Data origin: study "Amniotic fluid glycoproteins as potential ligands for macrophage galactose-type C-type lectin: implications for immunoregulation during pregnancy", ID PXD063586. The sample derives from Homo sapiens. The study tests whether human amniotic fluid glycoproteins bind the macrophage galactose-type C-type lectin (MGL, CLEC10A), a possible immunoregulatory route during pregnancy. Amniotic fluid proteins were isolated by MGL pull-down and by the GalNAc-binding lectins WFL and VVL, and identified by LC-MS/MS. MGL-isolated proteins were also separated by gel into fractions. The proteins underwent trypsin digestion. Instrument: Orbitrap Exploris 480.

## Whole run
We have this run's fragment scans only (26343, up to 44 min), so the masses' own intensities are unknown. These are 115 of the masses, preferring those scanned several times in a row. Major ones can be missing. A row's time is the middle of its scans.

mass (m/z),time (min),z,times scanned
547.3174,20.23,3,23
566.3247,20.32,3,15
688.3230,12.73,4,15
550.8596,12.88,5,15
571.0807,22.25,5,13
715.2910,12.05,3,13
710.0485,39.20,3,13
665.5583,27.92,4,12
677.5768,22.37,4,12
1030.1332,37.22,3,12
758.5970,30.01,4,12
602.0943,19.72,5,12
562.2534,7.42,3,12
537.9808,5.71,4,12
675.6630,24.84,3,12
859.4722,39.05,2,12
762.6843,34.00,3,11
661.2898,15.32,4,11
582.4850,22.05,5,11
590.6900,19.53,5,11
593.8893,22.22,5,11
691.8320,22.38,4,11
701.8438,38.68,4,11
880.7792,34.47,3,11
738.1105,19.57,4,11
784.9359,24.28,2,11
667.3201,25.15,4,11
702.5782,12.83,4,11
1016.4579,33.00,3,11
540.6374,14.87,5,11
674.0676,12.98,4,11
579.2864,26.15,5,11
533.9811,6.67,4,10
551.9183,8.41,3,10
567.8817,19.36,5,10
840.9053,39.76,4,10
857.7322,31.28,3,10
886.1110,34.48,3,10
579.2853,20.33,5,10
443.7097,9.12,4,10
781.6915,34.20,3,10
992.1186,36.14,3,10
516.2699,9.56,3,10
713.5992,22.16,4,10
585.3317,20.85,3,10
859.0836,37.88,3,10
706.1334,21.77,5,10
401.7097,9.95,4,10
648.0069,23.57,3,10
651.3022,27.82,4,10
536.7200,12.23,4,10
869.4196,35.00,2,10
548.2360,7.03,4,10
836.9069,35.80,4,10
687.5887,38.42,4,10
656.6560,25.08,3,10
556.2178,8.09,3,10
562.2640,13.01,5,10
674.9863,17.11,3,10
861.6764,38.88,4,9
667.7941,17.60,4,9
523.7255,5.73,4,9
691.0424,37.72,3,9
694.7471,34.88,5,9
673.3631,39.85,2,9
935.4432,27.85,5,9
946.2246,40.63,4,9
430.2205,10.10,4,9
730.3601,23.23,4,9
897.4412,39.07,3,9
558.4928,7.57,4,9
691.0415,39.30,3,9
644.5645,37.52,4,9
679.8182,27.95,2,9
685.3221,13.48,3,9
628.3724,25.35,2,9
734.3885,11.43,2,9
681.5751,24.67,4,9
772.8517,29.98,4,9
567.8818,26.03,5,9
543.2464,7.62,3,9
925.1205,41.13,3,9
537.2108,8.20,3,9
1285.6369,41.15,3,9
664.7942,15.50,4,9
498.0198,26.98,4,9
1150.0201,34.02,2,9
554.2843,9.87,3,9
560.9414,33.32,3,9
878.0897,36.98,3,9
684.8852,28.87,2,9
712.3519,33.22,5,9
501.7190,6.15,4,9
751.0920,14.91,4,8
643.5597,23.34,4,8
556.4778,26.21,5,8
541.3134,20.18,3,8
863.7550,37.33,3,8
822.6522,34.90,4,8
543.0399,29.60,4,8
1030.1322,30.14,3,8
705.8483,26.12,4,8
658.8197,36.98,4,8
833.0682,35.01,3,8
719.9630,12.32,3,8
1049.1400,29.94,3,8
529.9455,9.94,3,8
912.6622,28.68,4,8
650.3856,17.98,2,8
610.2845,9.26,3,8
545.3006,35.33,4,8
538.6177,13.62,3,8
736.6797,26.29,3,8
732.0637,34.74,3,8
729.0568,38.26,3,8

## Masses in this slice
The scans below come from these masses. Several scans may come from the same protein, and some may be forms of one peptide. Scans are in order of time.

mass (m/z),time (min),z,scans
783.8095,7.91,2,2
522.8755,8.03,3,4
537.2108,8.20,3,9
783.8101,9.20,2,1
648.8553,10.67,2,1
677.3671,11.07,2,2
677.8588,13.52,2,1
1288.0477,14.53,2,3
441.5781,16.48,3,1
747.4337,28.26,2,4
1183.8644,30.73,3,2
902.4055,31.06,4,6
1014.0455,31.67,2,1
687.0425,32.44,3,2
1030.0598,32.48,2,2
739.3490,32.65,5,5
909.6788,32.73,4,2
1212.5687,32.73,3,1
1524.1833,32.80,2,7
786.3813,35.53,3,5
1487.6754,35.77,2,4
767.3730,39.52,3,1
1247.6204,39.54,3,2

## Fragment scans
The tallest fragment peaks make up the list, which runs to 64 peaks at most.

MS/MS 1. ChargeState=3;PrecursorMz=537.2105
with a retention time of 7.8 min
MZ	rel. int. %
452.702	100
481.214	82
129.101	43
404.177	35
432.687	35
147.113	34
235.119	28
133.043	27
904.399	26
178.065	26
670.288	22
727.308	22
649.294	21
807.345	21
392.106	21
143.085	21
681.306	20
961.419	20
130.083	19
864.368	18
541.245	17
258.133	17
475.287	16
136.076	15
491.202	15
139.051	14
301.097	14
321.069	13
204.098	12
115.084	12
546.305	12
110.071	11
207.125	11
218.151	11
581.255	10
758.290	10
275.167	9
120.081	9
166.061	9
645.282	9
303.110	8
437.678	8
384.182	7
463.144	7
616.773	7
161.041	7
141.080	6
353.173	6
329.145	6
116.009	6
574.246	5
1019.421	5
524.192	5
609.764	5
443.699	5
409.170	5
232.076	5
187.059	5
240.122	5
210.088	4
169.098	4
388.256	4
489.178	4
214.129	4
Marked peaks:
y1: 147.113
y2: 218.151
y4: 541.245
y5: 670.288
y6: 864.368
y6^2: 432.687
y7: 961.419
y7^2: 481.214
y9^2: 574.246
y10^2: 609.764
y11^2: 645.282
b2: 321.069
b3: 392.106
b4: 463.144
y1-H2O: 129.101
a1: 133.043
C(cam)AA internal: 303.110
AAAD internal: 329.145
immonium H: 110.071
immonium Y: 136.076
Possible identities:
1. C(cam)C(cam)AAADPH(cam)EC(cam)YAK 0.55
2. C(cam)C(cam)AAADPHE(cam)C(cam)YAK 0.15
3. none of these 0.30
The doubt is over which residue is modified.
Source protein: Albumin (ALB, P02768), if the peptide is right

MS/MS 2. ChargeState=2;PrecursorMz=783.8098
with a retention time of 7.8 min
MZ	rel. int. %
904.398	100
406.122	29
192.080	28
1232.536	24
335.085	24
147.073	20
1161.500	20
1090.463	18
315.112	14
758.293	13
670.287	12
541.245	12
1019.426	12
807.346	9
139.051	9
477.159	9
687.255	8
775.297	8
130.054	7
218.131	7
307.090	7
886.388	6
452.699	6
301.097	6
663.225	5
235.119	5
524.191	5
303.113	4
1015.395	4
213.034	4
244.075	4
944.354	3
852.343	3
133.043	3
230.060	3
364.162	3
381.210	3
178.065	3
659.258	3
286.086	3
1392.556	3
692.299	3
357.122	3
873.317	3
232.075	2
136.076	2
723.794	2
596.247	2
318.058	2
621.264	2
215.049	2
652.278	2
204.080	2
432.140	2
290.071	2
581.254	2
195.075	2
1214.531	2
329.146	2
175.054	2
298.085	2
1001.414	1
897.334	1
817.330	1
Marked peaks:
y3: 381.210
y4: 541.245
y5: 670.287
y6: 807.346
y7: 904.398
y7^2: 452.699
y8: 1019.426
y9: 1090.463
y10: 1161.500
y10^2: 581.254
y11: 1232.536
y12: 1392.556
b2: 335.085
b3: 406.122
b4: 477.159
b6: 663.225
b8: 897.334
y5-H2O: 652.278
y7-H2O: 886.388
y8-H2O: 1001.414
y11-H2O: 1214.531
a2: 307.090
precursor-NH3^2: 775.297
C(cam)A-CO internal: 204.080
C(cam)A internal: 232.075
PH internal: 235.119
C(cam)AA internal: 303.113
AAAD internal: 329.146
PHE internal: 364.162
PHEC(cam) internal: 524.191
PHEC(cam)Y internal: 687.255
PHEC(cam)YA internal: 758.293
immonium C(cam): 133.043
immonium Y: 136.076
Possible identities:
1. C(pam)C(cam)AAADPHEC(cam)YAK 0.90
Source protein: Albumin (ALB, P02768)

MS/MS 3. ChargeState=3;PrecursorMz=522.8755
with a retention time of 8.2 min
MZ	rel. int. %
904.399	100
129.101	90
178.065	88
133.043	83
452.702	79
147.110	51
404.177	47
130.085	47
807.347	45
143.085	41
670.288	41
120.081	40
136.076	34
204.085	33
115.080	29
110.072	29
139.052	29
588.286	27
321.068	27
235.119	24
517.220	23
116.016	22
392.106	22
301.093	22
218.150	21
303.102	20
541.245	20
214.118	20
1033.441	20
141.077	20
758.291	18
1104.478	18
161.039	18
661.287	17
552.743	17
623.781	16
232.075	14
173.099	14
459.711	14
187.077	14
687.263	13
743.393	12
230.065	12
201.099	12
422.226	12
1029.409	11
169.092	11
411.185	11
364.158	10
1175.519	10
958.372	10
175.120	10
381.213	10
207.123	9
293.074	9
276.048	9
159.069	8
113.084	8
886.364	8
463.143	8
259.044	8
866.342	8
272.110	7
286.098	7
Marked peaks: nothing assigned
Possible identities: unidentified

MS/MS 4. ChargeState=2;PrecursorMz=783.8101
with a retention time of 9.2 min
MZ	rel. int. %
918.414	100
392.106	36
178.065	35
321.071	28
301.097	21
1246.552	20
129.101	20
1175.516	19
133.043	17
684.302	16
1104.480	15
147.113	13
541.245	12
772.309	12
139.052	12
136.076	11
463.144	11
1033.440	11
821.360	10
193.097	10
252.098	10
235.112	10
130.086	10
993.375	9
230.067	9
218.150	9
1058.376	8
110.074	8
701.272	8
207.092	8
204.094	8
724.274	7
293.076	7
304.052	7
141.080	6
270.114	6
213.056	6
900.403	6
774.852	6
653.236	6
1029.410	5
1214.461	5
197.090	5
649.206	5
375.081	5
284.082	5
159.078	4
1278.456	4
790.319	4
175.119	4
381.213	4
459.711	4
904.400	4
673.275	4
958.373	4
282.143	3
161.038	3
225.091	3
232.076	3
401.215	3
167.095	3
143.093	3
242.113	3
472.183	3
Marked peaks:
y1: 147.113
y2: 218.150
y3: 381.213
y4: 541.245
y5: 684.302
y6: 821.360
y7: 918.414
y7^2: 459.711
y8: 1033.440
y9: 1104.480
y10: 1175.516
y11: 1246.552
b2: 321.071
b3: 392.106
b4: 463.144
b6: 649.206
y1-H2O: 129.101
y1-NH3: 130.086
y7-H2O: 900.403
a1: 133.043
a2: 293.076
C(cam)A internal: 232.076
PHE(me)C(cam)Y internal: 701.272
PHE(me)C(cam)YA internal: 772.309
immonium Y: 136.076
Possible identities:
1. C(cam)C(cam)AAADPHE(me)C(cam)YAK 0.90
Source protein: Albumin (ALB, P02768)

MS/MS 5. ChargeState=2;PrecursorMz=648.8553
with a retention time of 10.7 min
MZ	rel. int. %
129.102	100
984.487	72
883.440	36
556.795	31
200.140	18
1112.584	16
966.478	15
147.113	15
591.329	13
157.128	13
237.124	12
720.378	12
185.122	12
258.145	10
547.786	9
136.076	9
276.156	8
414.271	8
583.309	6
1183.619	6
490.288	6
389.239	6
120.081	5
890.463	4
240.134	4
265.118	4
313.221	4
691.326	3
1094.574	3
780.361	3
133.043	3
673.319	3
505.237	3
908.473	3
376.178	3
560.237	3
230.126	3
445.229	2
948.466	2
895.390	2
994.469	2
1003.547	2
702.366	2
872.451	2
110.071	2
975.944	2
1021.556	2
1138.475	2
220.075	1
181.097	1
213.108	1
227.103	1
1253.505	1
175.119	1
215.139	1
Marked peaks:
y1: 147.113
y2: 276.156
y3: 389.239
y4: 490.288
y5: 591.329
y6: 720.378
y7: 883.440
y8: 984.487
y9: 1112.584
y9^2: 556.795
y10: 1183.619
b3: 313.221
b4: 414.271
b8: 908.473
b9: 1021.556
y1-H2O: 129.102
y2-H2O: 258.145
y6-H2O: 702.366
y8-H2O: 966.478
y9-H2O: 1094.574
y9-H2O^2: 547.786
y10-H2O^2: 583.309
b8-H2O: 890.463
b9-H2O: 1003.547
AK internal: 200.140
TL internal: 215.139
ETTL internal: 445.229
immonium Y: 136.076
Possible identities:
1. LAKTYETTLEK 0.99
Source protein: Albumin (ALB, P02768)
Likely also present: TYC(cam)SEPEKVDKDNEDFQESNR (4+, m/z 648.28): y1 175.119, b2 265.118, y4 505.237, y6 780.361, y7 895.390, y9 1138.475, y10 1253.505

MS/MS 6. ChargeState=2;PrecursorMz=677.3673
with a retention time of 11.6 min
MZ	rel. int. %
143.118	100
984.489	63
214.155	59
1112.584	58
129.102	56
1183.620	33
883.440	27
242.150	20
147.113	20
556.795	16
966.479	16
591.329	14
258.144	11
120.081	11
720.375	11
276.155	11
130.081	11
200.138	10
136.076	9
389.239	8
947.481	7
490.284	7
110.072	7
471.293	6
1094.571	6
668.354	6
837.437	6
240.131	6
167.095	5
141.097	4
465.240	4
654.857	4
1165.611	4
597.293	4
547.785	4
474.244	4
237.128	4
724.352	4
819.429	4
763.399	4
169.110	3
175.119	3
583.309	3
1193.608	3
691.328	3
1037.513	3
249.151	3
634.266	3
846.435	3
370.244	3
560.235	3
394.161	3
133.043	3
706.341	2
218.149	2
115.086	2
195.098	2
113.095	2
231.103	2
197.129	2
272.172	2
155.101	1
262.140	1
Against scan 5, the neutral mass is about 57.02 Da heavier. Recurring here: scan 5's y4, y5, y6, y7, y8, y9, y9^2 and y10. Moved by the same mass: scan 5's b3 to 370.244, b4 to 471.293.
Marked peaks:
y1: 147.113
y2: 276.155
y3: 389.239
y4: 490.284
y5: 591.329
y6: 720.375
y7: 883.440
y8: 984.489
y9: 1112.584
y9^2: 556.795
y10: 1183.620
b2: 242.150
b3: 370.244
b4: 471.293
b6: 763.399
y1-H2O: 129.102
y2-H2O: 258.144
y8-H2O: 966.479
y9-H2O: 1094.571
y9-H2O^2: 547.785
y10-H2O: 1165.611
y10-H2O^2: 583.309
b7-H2O: 846.435
b8-H2O: 947.481
b8-H2O^2: 474.244
a1: 143.118
a2: 214.155
AK internal: 200.138
TYE internal: 394.161
immonium Y: 136.076
Possible identities:
1. (cam)-LAKTYETTLEK 0.75
2. none of these 0.25
Source protein: Albumin (ALB, P02768), if the peptide is right

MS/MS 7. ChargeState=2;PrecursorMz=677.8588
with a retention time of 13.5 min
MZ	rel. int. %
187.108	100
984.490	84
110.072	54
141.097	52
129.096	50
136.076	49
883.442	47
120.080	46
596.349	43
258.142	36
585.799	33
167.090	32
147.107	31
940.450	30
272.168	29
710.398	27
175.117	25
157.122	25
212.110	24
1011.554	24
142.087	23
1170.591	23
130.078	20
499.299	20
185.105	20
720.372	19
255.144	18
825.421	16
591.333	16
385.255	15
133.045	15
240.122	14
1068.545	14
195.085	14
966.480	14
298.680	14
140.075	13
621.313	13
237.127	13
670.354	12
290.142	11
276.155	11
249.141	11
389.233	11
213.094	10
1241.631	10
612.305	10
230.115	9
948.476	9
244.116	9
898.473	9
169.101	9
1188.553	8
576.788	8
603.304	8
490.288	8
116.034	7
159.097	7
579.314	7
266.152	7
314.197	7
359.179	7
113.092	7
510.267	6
Relative to scan 5, the neutral mass is about 58.01 Da heavier. Shared peaks include that scan's y2, y4, y5, y6, y7 and y8. Moved by the same mass, divided by the ion's charge: that scan's b8 to 966.480, y9 to 1170.591, y9^2 to 585.799, y10 to 1241.631.
Marked peaks:
y2: 276.155
y4: 490.288
y5: 591.333
y6: 720.372
y7: 883.442
y8: 984.490
y9: 1170.591
y9^2: 585.799
y10: 1241.631
y10^2: 621.313
b8: 966.480
y2-H2O: 258.142
y9-H2O^2: 576.788
b8-H2O: 948.476
immonium Y: 136.076
Possible identities:
1. LAK(cm)TYETTLEK 0.75
2. none of these 0.25
Source protein: Albumin (ALB, P02768), if the peptide is right

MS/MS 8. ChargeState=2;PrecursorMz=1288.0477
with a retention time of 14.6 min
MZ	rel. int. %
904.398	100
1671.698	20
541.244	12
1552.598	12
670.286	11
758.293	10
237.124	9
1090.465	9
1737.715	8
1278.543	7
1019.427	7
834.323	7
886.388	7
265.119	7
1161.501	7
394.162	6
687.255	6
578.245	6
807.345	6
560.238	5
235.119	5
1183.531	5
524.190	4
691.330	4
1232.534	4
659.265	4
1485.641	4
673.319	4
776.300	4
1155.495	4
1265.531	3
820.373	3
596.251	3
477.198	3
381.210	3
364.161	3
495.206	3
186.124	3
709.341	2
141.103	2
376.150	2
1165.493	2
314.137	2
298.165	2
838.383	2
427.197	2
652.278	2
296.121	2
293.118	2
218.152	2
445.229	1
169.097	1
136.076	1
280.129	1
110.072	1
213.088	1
Relative to scan 4, the neutral mass is about 1008.48 Da heavier. Recurring here: that scan's y2, y3 and y4.
Marked peaks:
y2: 218.152
y3: 381.210
y4: 541.244
y5: 670.286
y6: 807.345
y7: 904.398
y8: 1019.427
y9: 1090.465
y10: 1161.501
y11: 1232.534
y13: 1552.598
y14: 1737.715
b2: 265.119
b3: 394.162
b4: 495.206
b5: 596.251
b6: 709.341
b7: 838.383
b9: 1183.531
b12: 1485.641
b14: 1671.698
y5-H2O: 652.278
y7-H2O: 886.388
b3-H2O: 376.150
b4-H2O: 477.198
b5-H2O: 578.245
b6-H2O: 691.330
b7-H2O: 820.373
a2: 237.124
DP internal: 213.088
PH internal: 235.119
PHE internal: 364.161
ETTL internal: 445.229
PHEC(cam) internal: 524.190
PHEC(cam)Y internal: 687.255
PHEC(cam)YA internal: 758.293
immonium H: 110.072
immonium Y: 136.076
Possible identities:
1. TYETTLEK(cam)C(cam)C(cam)AAADPHEC(cam)YAK 0.90
Source protein: Albumin (ALB, P02768)

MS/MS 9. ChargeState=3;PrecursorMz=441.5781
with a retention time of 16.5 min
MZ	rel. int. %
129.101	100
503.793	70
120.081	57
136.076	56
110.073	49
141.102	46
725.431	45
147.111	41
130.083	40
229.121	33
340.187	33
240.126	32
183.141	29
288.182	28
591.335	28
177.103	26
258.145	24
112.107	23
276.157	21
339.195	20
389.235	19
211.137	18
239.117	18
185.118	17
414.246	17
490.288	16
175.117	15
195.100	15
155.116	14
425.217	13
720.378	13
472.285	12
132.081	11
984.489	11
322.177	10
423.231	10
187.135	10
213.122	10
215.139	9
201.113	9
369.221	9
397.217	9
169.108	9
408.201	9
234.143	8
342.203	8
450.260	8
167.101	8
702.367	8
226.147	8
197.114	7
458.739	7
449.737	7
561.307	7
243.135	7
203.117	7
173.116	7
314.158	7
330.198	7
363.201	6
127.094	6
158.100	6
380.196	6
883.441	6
Compared with scan 5, this peptide measures about 26.02 Da heavier. Shared peaks include scan 5's y1, y2, y4, y5, y6, y7 and y8.
Marked peaks:
y1: 147.111
y2: 276.157
y4: 490.288
y5: 591.335
y6: 720.378
y7: 883.441
y8: 984.489
y1-H2O: 129.101
y2-H2O: 258.145
y6-H2O: 702.367
b8-H2O^2: 458.739
immonium Y: 136.076
Possible identities:
1. (+26)-LAKTYETTLEK 0.85
2. none of these 0.15
Source protein: Albumin (ALB, P02768)

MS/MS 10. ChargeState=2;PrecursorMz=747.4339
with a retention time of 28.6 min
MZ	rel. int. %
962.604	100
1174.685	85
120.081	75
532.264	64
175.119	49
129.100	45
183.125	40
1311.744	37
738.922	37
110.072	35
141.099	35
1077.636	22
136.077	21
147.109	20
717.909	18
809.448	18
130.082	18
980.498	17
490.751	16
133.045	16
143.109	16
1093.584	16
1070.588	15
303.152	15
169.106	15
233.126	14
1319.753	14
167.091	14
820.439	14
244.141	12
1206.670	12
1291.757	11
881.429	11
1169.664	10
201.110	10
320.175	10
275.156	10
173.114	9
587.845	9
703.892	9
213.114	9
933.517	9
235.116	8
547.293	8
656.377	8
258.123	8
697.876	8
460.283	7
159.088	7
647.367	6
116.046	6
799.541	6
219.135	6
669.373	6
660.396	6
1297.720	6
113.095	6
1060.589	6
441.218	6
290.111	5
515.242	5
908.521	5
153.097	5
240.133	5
Marked peaks:
y1: 175.119
y7: 799.541
y8: 962.604
y9: 1077.636
y10: 1174.685
y10^2: 587.845
y11: 1311.744
y11^2: 656.377
b1: 183.125
b4: 532.264
b7: 881.429
b7^2: 441.218
b8: 980.498
b8^2: 490.751
b9: 1093.584
b9^2: 547.293
b10: 1206.670
b11: 1319.753
y11-H2O^2: 647.367
b2-NH3: 303.152
b4-NH3: 515.242
a11: 1291.757
precursor-NH3^2: 738.922
immonium H: 110.072
immonium Y: 136.077
Possible identities:
1. (+26)-RHPDYSVVLLLR 0.85
2. none of these 0.15
Source protein: Albumin (ALB, P02768)

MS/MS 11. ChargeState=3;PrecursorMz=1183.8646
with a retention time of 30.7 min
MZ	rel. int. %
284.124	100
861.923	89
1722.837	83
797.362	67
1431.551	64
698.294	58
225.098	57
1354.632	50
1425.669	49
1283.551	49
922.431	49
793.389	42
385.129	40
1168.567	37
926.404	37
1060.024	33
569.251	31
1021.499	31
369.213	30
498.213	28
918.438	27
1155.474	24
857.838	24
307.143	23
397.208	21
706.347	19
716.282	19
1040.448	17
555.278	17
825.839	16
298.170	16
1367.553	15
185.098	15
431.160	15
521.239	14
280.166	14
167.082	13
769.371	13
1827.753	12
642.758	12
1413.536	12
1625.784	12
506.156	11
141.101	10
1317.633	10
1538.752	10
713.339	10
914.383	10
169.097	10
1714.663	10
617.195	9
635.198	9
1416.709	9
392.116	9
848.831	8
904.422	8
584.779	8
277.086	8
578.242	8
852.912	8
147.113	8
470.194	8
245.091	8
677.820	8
Marked peaks:
y1: 147.113
y2: 307.143
y4: 521.239
y6: 793.389
y7: 922.431
y8: 1021.499
y9: 1168.567
y11: 1354.632
y11^2: 677.820
y12: 1425.669
y12^2: 713.339
y13: 1538.752
y14: 1625.784
y15: 1722.837
y15^2: 861.923
y19^2: 1060.024
b2: 225.098
b3: 385.129
b4: 498.213
b5: 569.251
b6: 698.294
b7: 797.362
b8: 926.404
b9: 1040.448
b10: 1155.474
b10^2: 578.242
b11^2: 642.758
b12: 1431.551
b12^2: 716.282
b15: 1714.663
b15^2: 857.838
b16: 1827.753
b16^2: 914.383
y7-H2O: 904.422
y15-H2O^2: 852.912
b12-CH4SO: 1367.553
b12-H2O: 1413.536
b15-H2O^2: 848.831
a7: 769.371
PA-CO internal: 141.101
PA internal: 169.097
EM(ox) internal: 277.086
PAD internal: 284.124
PSLA internal: 369.213
DEM(ox) internal: 392.116
PADL internal: 397.208
M(ox)PAD internal: 431.160
NDEM(ox) internal: 506.156
PSLAAD internal: 555.278
Possible identities:
1. SHC(cam)IAEVENDEM(ox)PADLPSLAADFVESK(cam)DVC(cam)K 0.75
2. none of these 0.25
Source protein: Albumin (ALB, P02768), if the peptide is right

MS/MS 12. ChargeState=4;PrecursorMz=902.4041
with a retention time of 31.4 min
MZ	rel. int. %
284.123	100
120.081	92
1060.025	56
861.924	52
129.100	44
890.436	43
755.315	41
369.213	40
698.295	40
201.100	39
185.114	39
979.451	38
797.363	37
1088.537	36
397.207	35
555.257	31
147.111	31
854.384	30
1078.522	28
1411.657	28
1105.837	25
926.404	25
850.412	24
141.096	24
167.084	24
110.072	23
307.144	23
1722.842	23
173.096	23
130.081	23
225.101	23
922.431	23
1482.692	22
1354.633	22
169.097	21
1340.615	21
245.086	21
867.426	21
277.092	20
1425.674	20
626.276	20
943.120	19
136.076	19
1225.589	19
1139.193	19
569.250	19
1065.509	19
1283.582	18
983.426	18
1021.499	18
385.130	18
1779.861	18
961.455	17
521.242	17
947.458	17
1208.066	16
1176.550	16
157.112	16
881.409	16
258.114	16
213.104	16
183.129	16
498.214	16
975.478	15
Marked peaks:
y1: 147.111
y2: 307.144
y4: 521.242
y6: 850.412
y7: 979.451
y8: 1078.522
y9: 1225.589
y10: 1340.615
y11: 1411.657
y12: 1482.692
y15: 1779.861
y15^2: 890.436
y19^2: 1088.537
b2: 225.101
b3: 385.130
b4: 498.214
b5: 569.250
b6: 698.295
b7: 797.363
b8: 926.404
y7-H2O: 961.455
y15-H2O^2: 881.409
PSLA internal: 369.213
immonium H: 110.072
immonium F: 120.081
Possible identities:
1. SHC(cam)IAEVENDEM(ox)PADLPSLAADFVESK(glut)DVC(cam)K 0.75
2. none of these 0.25
Source protein: Albumin (ALB, P02768), if the peptide is right

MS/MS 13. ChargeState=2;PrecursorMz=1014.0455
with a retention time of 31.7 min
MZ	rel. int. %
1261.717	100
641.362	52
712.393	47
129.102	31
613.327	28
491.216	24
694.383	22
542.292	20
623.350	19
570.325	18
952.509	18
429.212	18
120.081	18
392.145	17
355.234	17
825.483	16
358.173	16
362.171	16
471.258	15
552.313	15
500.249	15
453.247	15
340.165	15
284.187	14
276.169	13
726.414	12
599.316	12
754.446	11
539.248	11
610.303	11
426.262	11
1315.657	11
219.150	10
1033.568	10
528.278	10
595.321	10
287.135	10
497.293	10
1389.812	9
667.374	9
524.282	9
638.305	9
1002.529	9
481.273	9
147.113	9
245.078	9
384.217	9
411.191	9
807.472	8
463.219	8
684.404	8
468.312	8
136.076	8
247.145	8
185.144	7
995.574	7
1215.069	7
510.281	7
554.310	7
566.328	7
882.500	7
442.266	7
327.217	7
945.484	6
Marked peaks:
y1: 147.113
y8: 952.509
y11: 1261.717
y12: 1389.812
b2: 247.145
b3: 362.171
b4: 491.216
b11: 1315.657
y1-H2O: 129.102
y9-H2O: 1033.568
a2: 219.150
a4: 463.219
PQN internal: 340.165
FDE internal: 392.145
PQNL internal: 453.247
PQNLI internal: 566.328
immonium F: 120.081
Possible identities:
1. VFDEFKPLVE(-h2o)EPQNLIK 0.45
2. VFDEFKPLVEE(-h2o)PQNLIK 0.40
The doubt is over which residue is modified.
Source protein: Albumin (ALB, P02768)

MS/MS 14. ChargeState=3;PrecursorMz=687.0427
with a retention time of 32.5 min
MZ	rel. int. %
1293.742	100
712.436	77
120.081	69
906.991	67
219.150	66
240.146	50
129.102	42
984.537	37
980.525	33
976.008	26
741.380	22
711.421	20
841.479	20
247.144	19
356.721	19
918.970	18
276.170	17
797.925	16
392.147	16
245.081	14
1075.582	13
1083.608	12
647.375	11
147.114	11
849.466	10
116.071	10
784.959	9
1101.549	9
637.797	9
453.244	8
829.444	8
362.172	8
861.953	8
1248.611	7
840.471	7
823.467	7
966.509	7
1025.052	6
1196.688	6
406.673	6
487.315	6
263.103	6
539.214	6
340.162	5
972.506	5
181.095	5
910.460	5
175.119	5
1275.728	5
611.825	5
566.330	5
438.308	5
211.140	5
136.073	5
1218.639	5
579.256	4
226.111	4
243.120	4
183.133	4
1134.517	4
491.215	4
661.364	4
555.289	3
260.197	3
Marked peaks:
y1: 147.114
y2: 260.197
y6: 712.436
y6^2: 356.721
y7: 841.479
y8: 984.537
y9: 1083.608
y10: 1196.688
y11: 1293.742
y11^2: 647.375
y12^2: 711.421
y13^2: 784.959
y15^2: 906.991
y16^2: 980.525
b2: 247.144
b3: 362.172
b4: 491.215
b9: 1075.582
b10: 1218.639
y1-H2O: 129.102
y7-H2O: 823.467
y11-H2O: 1275.728
y14-H2O^2: 840.471
a2: 219.150
FD internal: 263.103
FK internal: 276.170
PQN internal: 340.162
FDE internal: 392.147
KPLV internal: 438.308
PQNL internal: 453.244
FDEF internal: 539.214
PQNLI internal: 566.330
immonium F: 120.081
Possible identities:
1. VFDEFKPLVE(me)EPQNLIK 0.90
Source protein: Albumin (ALB, P02768)

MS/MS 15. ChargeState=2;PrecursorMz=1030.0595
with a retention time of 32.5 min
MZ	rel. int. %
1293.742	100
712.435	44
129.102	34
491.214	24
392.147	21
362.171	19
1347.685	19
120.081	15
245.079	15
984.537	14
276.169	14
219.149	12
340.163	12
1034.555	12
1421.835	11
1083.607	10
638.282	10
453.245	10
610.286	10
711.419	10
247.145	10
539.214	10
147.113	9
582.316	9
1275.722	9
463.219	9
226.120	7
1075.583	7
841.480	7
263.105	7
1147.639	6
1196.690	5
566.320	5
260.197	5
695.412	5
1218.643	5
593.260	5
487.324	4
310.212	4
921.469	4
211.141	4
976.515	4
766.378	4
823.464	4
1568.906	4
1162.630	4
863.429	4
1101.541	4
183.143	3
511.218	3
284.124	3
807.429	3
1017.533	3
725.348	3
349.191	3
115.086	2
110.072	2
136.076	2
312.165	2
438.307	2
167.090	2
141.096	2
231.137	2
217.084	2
The same neutral mass as scan 14, at another charge and at about the same time. The peaks in common include that scan's y2, y6, y7, y8, y9, y10, y11 and y12^2.
Marked peaks:
y1: 147.113
y2: 260.197
y4: 487.324
y6: 712.435
y7: 841.480
y8: 984.537
y9: 1083.607
y10: 1196.690
y11: 1293.742
y12: 1421.835
y12^2: 711.419
y13: 1568.906
b2: 247.145
b3: 362.171
b4: 491.214
b5: 638.282
b6: 766.378
b7: 863.429
b8: 976.515
b9: 1075.583
b10: 1218.643
b11: 1347.685
y1-H2O: 129.102
y6-NH3: 695.412
y7-H2O: 823.464
y11-H2O: 1275.722
a2: 219.149
a4: 463.219
a5: 610.286
DE-CO internal: 217.084
PQ internal: 226.120
DE internal: 245.079
FD internal: 263.105
FK internal: 276.169
PLV internal: 310.212
PQN internal: 340.163
FDE internal: 392.147
KPLV internal: 438.307
PQNL internal: 453.245
FDEF internal: 539.214
PLVE(me)E internal: 582.316
immonium F: 120.081
Possible identities:
1. VFDEFKPLVE(me)EPQNLIK 0.90
Source protein: Albumin (ALB, P02768)

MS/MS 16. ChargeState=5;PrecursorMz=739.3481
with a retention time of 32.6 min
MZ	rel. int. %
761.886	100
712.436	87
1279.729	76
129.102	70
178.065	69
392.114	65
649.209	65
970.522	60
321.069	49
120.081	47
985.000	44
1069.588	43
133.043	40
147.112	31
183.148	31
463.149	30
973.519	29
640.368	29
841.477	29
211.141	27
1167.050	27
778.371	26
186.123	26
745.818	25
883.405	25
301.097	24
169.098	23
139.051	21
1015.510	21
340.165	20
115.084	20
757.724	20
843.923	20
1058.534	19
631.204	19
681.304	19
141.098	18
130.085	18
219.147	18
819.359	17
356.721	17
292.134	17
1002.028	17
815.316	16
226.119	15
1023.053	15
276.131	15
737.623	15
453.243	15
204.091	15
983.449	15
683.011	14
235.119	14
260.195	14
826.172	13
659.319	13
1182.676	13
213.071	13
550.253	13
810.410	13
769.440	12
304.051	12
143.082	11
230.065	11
Marked peaks:
y1: 147.112
y2: 260.195
y6: 712.436
y6^2: 356.721
y7: 841.477
y8: 970.522
y9: 1069.588
y10: 1182.676
y11: 1279.729
y11^2: 640.368
y16^2: 973.519
y17^2: 1023.053
y24^3: 1015.510
b2: 321.069
b4: 463.149
b6: 649.209
y1-H2O: 129.102
y1-NH3: 130.085
y13-NH3^2: 769.440
b6-H2O: 631.204
a1: 133.043
AA internal: 143.082
PQ internal: 226.119
PH internal: 235.119
PQN internal: 340.165
PQNL internal: 453.243
immonium F: 120.081
Possible identities:
1. C(cam)C(cam)AAADPHEC(cam)YAK(glut)VFDEFKPLVEEPQNLIK 0.35
2. none of these 0.65
Source protein: Albumin (ALB, P02768), if the peptide is right

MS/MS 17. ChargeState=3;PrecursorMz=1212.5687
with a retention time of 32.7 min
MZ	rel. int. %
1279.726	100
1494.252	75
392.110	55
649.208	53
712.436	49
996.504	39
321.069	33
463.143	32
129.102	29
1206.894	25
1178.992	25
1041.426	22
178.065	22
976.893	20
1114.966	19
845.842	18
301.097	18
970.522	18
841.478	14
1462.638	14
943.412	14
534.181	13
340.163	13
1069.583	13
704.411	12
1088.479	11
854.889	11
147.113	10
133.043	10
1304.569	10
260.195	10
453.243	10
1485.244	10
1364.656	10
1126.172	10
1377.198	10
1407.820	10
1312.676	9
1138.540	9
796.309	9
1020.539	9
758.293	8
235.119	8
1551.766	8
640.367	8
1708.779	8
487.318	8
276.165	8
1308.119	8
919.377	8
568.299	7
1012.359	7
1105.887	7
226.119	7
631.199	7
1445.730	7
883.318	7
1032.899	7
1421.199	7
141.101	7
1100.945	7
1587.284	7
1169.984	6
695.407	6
Relative to scan 14, the neutral mass is about 1576.58 Da heavier. Recurring here: that scan's y1, y2, y6 and y7.
Marked peaks:
y1: 147.113
y2: 260.195
y6: 712.436
y7: 841.478
y8: 970.522
y9: 1069.583
y11: 1279.726
y11^2: 640.367
y12: 1407.820
y12^2: 704.411
y21^2: 1312.676
y22^2: 1377.198
y23^2: 1445.730
y24^2: 1494.252
y25^2: 1551.766
y26^2: 1587.284
y28^3: 1105.887
b2: 321.069
b3: 392.110
b4: 463.143
b5: 534.181
b6: 649.208
b8: 883.318
b9: 1012.359
b13^2: 796.309
b14^2: 845.842
b15^2: 919.377
b16^2: 976.893
b19^2: 1178.992
b24^2: 1462.638
y1-H2O: 129.102
y6-NH3: 695.407
y24-H2O^2: 1485.244
b6-H2O: 631.199
b17-NH3^2: 1032.899
b19-H2O^2: 1169.984
a1: 133.043
precursor-NH3^3: 1206.894
PQ internal: 226.119
PH internal: 235.119
PQN internal: 340.163
PQNL internal: 453.243
PLVEE internal: 568.299
PHEC(cam)YA internal: 758.293
Possible identities:
1. C(cam)C(cam)AAADPHEC(cam)YAK(cam)VFDEFKPLVEEPQNLIK 0.70
2. none of these 0.30
Source protein: Albumin (ALB, P02768), if the peptide is right

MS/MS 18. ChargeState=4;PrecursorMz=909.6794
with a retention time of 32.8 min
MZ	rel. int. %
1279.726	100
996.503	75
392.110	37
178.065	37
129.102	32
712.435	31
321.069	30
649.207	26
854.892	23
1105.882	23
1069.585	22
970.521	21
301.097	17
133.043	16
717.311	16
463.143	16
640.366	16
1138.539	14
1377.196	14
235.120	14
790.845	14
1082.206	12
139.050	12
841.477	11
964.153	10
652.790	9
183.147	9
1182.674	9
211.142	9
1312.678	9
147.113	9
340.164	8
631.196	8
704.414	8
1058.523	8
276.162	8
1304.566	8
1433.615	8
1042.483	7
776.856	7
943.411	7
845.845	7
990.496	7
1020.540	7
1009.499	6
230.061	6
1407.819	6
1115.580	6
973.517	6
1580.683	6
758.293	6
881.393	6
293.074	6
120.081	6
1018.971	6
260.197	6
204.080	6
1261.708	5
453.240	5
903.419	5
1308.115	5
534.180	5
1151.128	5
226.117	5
Relative to scan 14, this peptide measures about 1576.58 Da heavier. The peaks in common include scan 14's y1, y2, y6 and y7.
Marked peaks:
y1: 147.113
y2: 260.197
y6: 712.435
y7: 841.477
y8: 970.521
y9: 1069.585
y10: 1182.674
y11: 1279.726
y11^2: 640.366
y12: 1407.819
y12^2: 704.414
y16^2: 973.517
y19^2: 1151.128
y21^2: 1312.678
y22^2: 1377.196
y23^3: 964.153
y24^3: 996.503
y26^3: 1058.523
y27^3: 1082.206
y28^3: 1105.882
b2: 321.069
b4: 463.143
b5: 534.180
b6: 649.207
b14^2: 845.845
y1-H2O: 129.102
y11-H2O: 1261.708
b6-H2O: 631.196
a1: 133.043
a2: 293.074
PL-CO internal: 183.147
PL internal: 211.142
PQ internal: 226.117
PH internal: 235.120
PQN internal: 340.164
PHEC(cam)YA internal: 758.293
immonium F: 120.081
Possible identities:
1. C(cam)C(cam)AAADPHEC(cam)YAK(cam)VFDEFKPLVEEPQNLIK 0.70
2. none of these 0.30
Source protein: Albumin (ALB, P02768), if the peptide is right

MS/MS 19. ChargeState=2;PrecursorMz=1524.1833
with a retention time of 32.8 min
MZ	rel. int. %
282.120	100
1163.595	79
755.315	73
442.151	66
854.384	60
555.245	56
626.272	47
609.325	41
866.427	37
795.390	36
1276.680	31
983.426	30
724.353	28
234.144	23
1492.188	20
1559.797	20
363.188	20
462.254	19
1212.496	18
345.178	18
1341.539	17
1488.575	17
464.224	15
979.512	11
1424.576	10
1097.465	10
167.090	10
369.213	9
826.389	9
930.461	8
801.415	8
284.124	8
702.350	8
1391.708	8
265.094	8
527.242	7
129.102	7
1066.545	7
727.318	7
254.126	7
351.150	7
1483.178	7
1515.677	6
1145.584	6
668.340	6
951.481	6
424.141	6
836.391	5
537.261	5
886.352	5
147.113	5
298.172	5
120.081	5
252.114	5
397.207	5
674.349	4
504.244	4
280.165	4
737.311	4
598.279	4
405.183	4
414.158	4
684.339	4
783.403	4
Marked peaks:
y1: 147.113
y2: 234.144
y3: 363.188
y4: 462.254
y5: 609.325
y6: 724.353
y7: 795.390
y8: 866.427
y9: 979.512
y10: 1066.545
y11: 1163.595
y12: 1276.680
y13: 1391.708
y15: 1559.797
b2: 282.120
b3: 442.151
b5: 626.272
b6: 755.315
b7: 854.384
b8: 983.426
b9: 1097.465
b10: 1212.496
b11: 1341.539
b12: 1488.575
b15^2: 886.352
y1-H2O: 129.102
y3-H2O: 345.178
y11-H2O: 1145.584
b3-H2O: 424.141
b6-H2O: 737.311
b12-CH4SO: 1424.576
a2: 254.126
a3: 414.158
a5: 598.279
a6: 727.318
a7: 826.389
precursor-CH4SO^2: 1492.188
precursor-NH3^2: 1515.677
PAD internal: 284.124
PSLA internal: 369.213
PADL internal: 397.207
immonium F: 120.081
Possible identities:
1. (cam)-SHC(cam)IAEVENDEM(ox)PADLPSLAADFVESK 0.65
2. SH(cam)C(cam)IAEVENDEM(ox)PADLPSLAADFVESK 0.10
3. none of these 0.25
The doubt is over which residue is modified.
Source protein: Albumin (ALB, P02768), if the peptide is right

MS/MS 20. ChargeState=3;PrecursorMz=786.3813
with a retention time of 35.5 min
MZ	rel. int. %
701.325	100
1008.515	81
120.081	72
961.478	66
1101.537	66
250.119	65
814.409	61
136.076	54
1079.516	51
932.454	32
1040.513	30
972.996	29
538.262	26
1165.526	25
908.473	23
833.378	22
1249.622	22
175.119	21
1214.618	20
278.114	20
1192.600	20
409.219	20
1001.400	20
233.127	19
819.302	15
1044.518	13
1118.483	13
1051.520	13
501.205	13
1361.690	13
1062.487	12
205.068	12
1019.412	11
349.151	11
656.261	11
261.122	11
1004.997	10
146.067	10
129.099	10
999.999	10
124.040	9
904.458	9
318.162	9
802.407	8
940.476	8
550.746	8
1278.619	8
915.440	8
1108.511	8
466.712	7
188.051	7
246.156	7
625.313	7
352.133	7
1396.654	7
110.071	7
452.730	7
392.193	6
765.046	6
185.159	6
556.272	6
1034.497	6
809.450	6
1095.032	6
Marked peaks:
y1: 175.119
y2: 246.156
y3: 409.219
y4: 538.262
y5: 701.325
y6: 814.409
y7: 961.478
y15^2: 940.476
y16^2: 1004.997
y17^2: 1040.513
b2: 278.114
b3: 349.151
b12: 1396.654
y3-NH3: 392.193
y4-NH3^2: 261.122
a2: 250.119
immonium F: 120.081
immonium Y: 136.076
Possible identities:
1. NYAEAK(cam)DVFLGMFLYEYAR 0.55
2. NYAEAKD(cam)VFLGMFLYEYAR 0.10
3. NYAEAKDVFLGM(cam)FLYEYAR 0.05
4. none of these 0.30
The doubt is over which residue is modified.
Source protein: Albumin (ALB, P02768), if the peptide is right

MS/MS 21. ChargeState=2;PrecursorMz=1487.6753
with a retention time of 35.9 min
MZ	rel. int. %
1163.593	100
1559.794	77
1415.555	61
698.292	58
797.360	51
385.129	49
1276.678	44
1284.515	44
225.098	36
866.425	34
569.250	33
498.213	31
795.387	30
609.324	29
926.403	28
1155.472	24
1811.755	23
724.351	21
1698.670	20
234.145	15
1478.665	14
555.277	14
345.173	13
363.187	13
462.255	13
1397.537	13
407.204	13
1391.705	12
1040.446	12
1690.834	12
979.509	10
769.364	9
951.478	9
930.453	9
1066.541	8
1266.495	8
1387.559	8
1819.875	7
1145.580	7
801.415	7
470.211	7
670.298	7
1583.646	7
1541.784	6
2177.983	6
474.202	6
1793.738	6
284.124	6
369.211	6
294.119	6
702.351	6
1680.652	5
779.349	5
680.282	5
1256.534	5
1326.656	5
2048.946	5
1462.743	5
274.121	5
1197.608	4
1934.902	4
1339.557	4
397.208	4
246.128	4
Marked peaks:
y2: 234.145
y3: 363.187
y4: 462.255
y5: 609.324
y6: 724.351
y7: 795.387
y8: 866.425
y9: 979.509
y10: 1066.541
y11: 1163.593
y12: 1276.678
y13: 1391.705
y14: 1462.743
y15: 1559.794
y16: 1690.834
y17: 1819.875
y18: 1934.902
y19: 2048.946
y20: 2177.983
b2: 225.098
b3: 385.129
b4: 498.213
b5: 569.250
b6: 698.292
b7: 797.360
b8: 926.403
b9: 1040.446
b10: 1155.472
b11: 1284.515
b12: 1415.555
b14: 1583.646
b15: 1698.670
b16: 1811.755
y3-H2O: 345.173
y11-H2O: 1145.580
y15-H2O: 1541.784
b6-H2O: 680.282
b7-H2O: 779.349
b11-H2O: 1266.495
b12-H2O: 1397.537
b15-H2O: 1680.652
b16-H2O: 1793.738
a6: 670.298
a7: 769.364
a12: 1387.559
precursor-H2O^2: 1478.665
C(cam)I-CO internal: 246.128
C(cam)I internal: 274.121
PAD internal: 284.124
PSLA internal: 369.211
PADL internal: 397.208
C(cam)IAE internal: 474.202
PSLAAD internal: 555.277
Possible identities:
1. SHC(cam)IAEVENDEMPADLPSLAADFVESK 0.99
Source protein: Albumin (ALB, P02768)

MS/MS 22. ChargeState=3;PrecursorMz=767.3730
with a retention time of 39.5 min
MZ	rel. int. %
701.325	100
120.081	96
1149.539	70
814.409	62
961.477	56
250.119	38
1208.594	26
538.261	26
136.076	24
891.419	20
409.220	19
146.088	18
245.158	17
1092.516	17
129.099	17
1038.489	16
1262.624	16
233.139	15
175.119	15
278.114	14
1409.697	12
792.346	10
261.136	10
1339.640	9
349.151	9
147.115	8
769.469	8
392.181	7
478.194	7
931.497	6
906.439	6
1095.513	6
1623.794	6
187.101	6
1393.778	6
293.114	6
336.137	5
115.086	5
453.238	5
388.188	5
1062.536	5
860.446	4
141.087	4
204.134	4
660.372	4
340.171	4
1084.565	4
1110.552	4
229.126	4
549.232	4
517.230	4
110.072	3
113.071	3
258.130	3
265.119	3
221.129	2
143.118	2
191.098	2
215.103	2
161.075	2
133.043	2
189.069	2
Marked peaks:
y1: 175.119
y3: 409.220
y4: 538.261
y5: 701.325
y6: 814.409
y7: 961.477
y8: 1092.516
y9: 1149.539
y10: 1262.624
y11: 1409.697
y13: 1623.794
b2: 278.114
b3: 349.151
b4: 478.194
b5: 549.232
b7: 792.346
b8: 891.419
b9: 1038.489
b11: 1208.594
b12: 1339.640
y2-NH3: 229.126
a2: 250.119
GM-CO internal: 161.075
GM internal: 189.069
DV internal: 215.103
YE-CO internal: 265.119
YE internal: 293.114
GMF internal: 336.137
immonium F: 120.081
immonium Y: 136.076
Possible identities:
1. NYAEAKDVFLGMFLYEYAR 0.99
Source protein: Albumin (ALB, P02768)

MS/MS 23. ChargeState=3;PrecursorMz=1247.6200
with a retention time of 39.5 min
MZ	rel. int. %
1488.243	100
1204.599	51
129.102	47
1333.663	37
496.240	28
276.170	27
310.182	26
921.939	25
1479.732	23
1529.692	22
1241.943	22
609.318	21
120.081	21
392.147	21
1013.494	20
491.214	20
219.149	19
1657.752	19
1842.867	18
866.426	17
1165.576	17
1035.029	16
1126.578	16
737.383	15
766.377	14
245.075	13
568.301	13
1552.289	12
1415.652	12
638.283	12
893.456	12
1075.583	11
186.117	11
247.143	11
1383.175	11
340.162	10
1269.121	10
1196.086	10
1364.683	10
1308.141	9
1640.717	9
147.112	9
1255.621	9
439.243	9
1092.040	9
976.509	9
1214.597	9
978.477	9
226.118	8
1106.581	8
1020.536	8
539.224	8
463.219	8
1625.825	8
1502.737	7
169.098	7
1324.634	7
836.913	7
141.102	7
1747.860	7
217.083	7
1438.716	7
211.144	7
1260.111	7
Relative to scan 14, this peptide measures about 1681.73 Da heavier. Recurring here: scan 14's b2, b4, b9 and y1. Moved by the same mass, divided by the ion's charge: scan 14's y11^2 to 1488.243 (y24^2 here), y12^2 to 1552.289 (y25^2 here), y13^2 to 1625.825 (y26^2 here), y15^2 to 1747.860 (y28^2 here).
Marked peaks:
y1: 147.112
y4: 496.240
y5: 609.318
y6: 737.383
y7: 866.426
y8: 1013.494
y9: 1126.578
y10: 1255.621
y11: 1415.652
y12: 1529.692
y13: 1657.752
y14: 1842.867
y14^2: 921.939
y15^2: 978.477
y16^2: 1035.029
y17^2: 1092.040
y19^2: 1204.599
y20^2: 1269.121
y22^2: 1383.175
y24^2: 1488.243
y25^2: 1552.289
y26^2: 1625.825
y28^2: 1747.860
y28^3: 1165.576
y29^3: 1214.597
b2: 247.143
b4: 491.214
b5: 638.283
b6: 766.377
b8: 976.509
b9: 1075.583
b11: 1333.663
b14^2: 836.913
b15^2: 893.456
b18^2: 1106.581
b21^2: 1308.141
b22^2: 1364.683
b24^2: 1502.737
y1-H2O: 129.102
y13-NH3: 1640.717
y19-NH3^2: 1196.086
y20-H2O^2: 1260.111
y21-H2O^2: 1324.634
y24-NH3^2: 1479.732
a2: 219.149
a4: 463.219
precursor-NH3^3: 1241.943
PL internal: 211.144
DE-CO internal: 217.083
PQ internal: 226.118
DE internal: 245.075
FK internal: 276.170
PQN internal: 340.162
FDE internal: 392.147
PLVEE internal: 568.301
immonium F: 120.081
Possible identities:
1. VFDEFKPLVEEPQNLIK(cam)QNC(cam)ELFEQLGEYK 0.90
Source protein: Albumin (ALB, P02768)

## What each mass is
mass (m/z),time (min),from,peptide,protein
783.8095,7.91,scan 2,C(pam)C(cam)AAADPHEC(cam)YAK,ALB
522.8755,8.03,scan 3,unknown,-
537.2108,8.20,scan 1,C(cam)C(cam)AAADPH(cam)EC(cam)YAK (uncertain),"ALB, if the peptide is right"
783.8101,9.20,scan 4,C(cam)C(cam)AAADPHE(me)C(cam)YAK,ALB
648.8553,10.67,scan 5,LAKTYETTLEK,ALB
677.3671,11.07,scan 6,(cam)-LAKTYETTLEK (uncertain),"ALB, if the peptide is right"
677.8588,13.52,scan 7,LAK(cm)TYETTLEK (uncertain),"ALB, if the peptide is right"
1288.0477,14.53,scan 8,TYETTLEK(cam)C(cam)C(cam)AAADPHEC(cam)YAK,ALB
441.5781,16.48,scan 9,(+26)-LAKTYETTLEK,ALB
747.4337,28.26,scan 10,(+26)-RHPDYSVVLLLR,ALB
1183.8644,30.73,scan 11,SHC(cam)IAEVENDEM(ox)PADLPSLAADFVESK(cam)DVC(cam)K (uncertain),"ALB, if the peptide is right"
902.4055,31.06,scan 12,SHC(cam)IAEVENDEM(ox)PADLPSLAADFVESK(glut)DVC(cam)K (uncertain),"ALB, if the peptide is right"
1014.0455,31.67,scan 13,VFDEFKPLVE(-h2o)EPQNLIK (site uncertain),ALB
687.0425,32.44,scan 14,VFDEFKPLVE(me)EPQNLIK,ALB
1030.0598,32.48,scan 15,VFDEFKPLVE(me)EPQNLIK,ALB
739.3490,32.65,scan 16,C(cam)C(cam)AAADPHEC(cam)YAK(glut)VFDEFKPLVEEPQNLIK (only a guess),"ALB, if the peptide is right"
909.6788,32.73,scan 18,C(cam)C(cam)AAADPHEC(cam)YAK(cam)VFDEFKPLVEEPQNLIK (uncertain),"ALB, if the peptide is right"
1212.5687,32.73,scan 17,C(cam)C(cam)AAADPHEC(cam)YAK(cam)VFDEFKPLVEEPQNLIK (uncertain),"ALB, if the peptide is right"
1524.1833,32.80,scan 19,(cam)-SHC(cam)IAEVENDEM(ox)PADLPSLAADFVESK (uncertain),"ALB, if the peptide is right"
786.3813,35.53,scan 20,NYAEAK(cam)DVFLGMFLYEYAR (uncertain),"ALB, if the peptide is right"
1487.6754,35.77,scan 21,SHC(cam)IAEVENDEMPADLPSLAADFVESK,ALB
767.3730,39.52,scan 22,NYAEAKDVFLGMFLYEYAR,ALB
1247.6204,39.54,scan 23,VFDEFKPLVEEPQNLIK(cam)QNC(cam)ELFEQLGEYK,ALB

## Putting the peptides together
- Scans 2, 4, 5, 8, 9, 10, 13, 14, 15, 21, 22 and 23: 8 peptides of Albumin (ALB, P02768). These scans cover residues 311-337 and 342-426 of its 609 residues. Scans 1, 6, 7, 11, 12, 16, 17, 18, 19 and 20 may belong here too.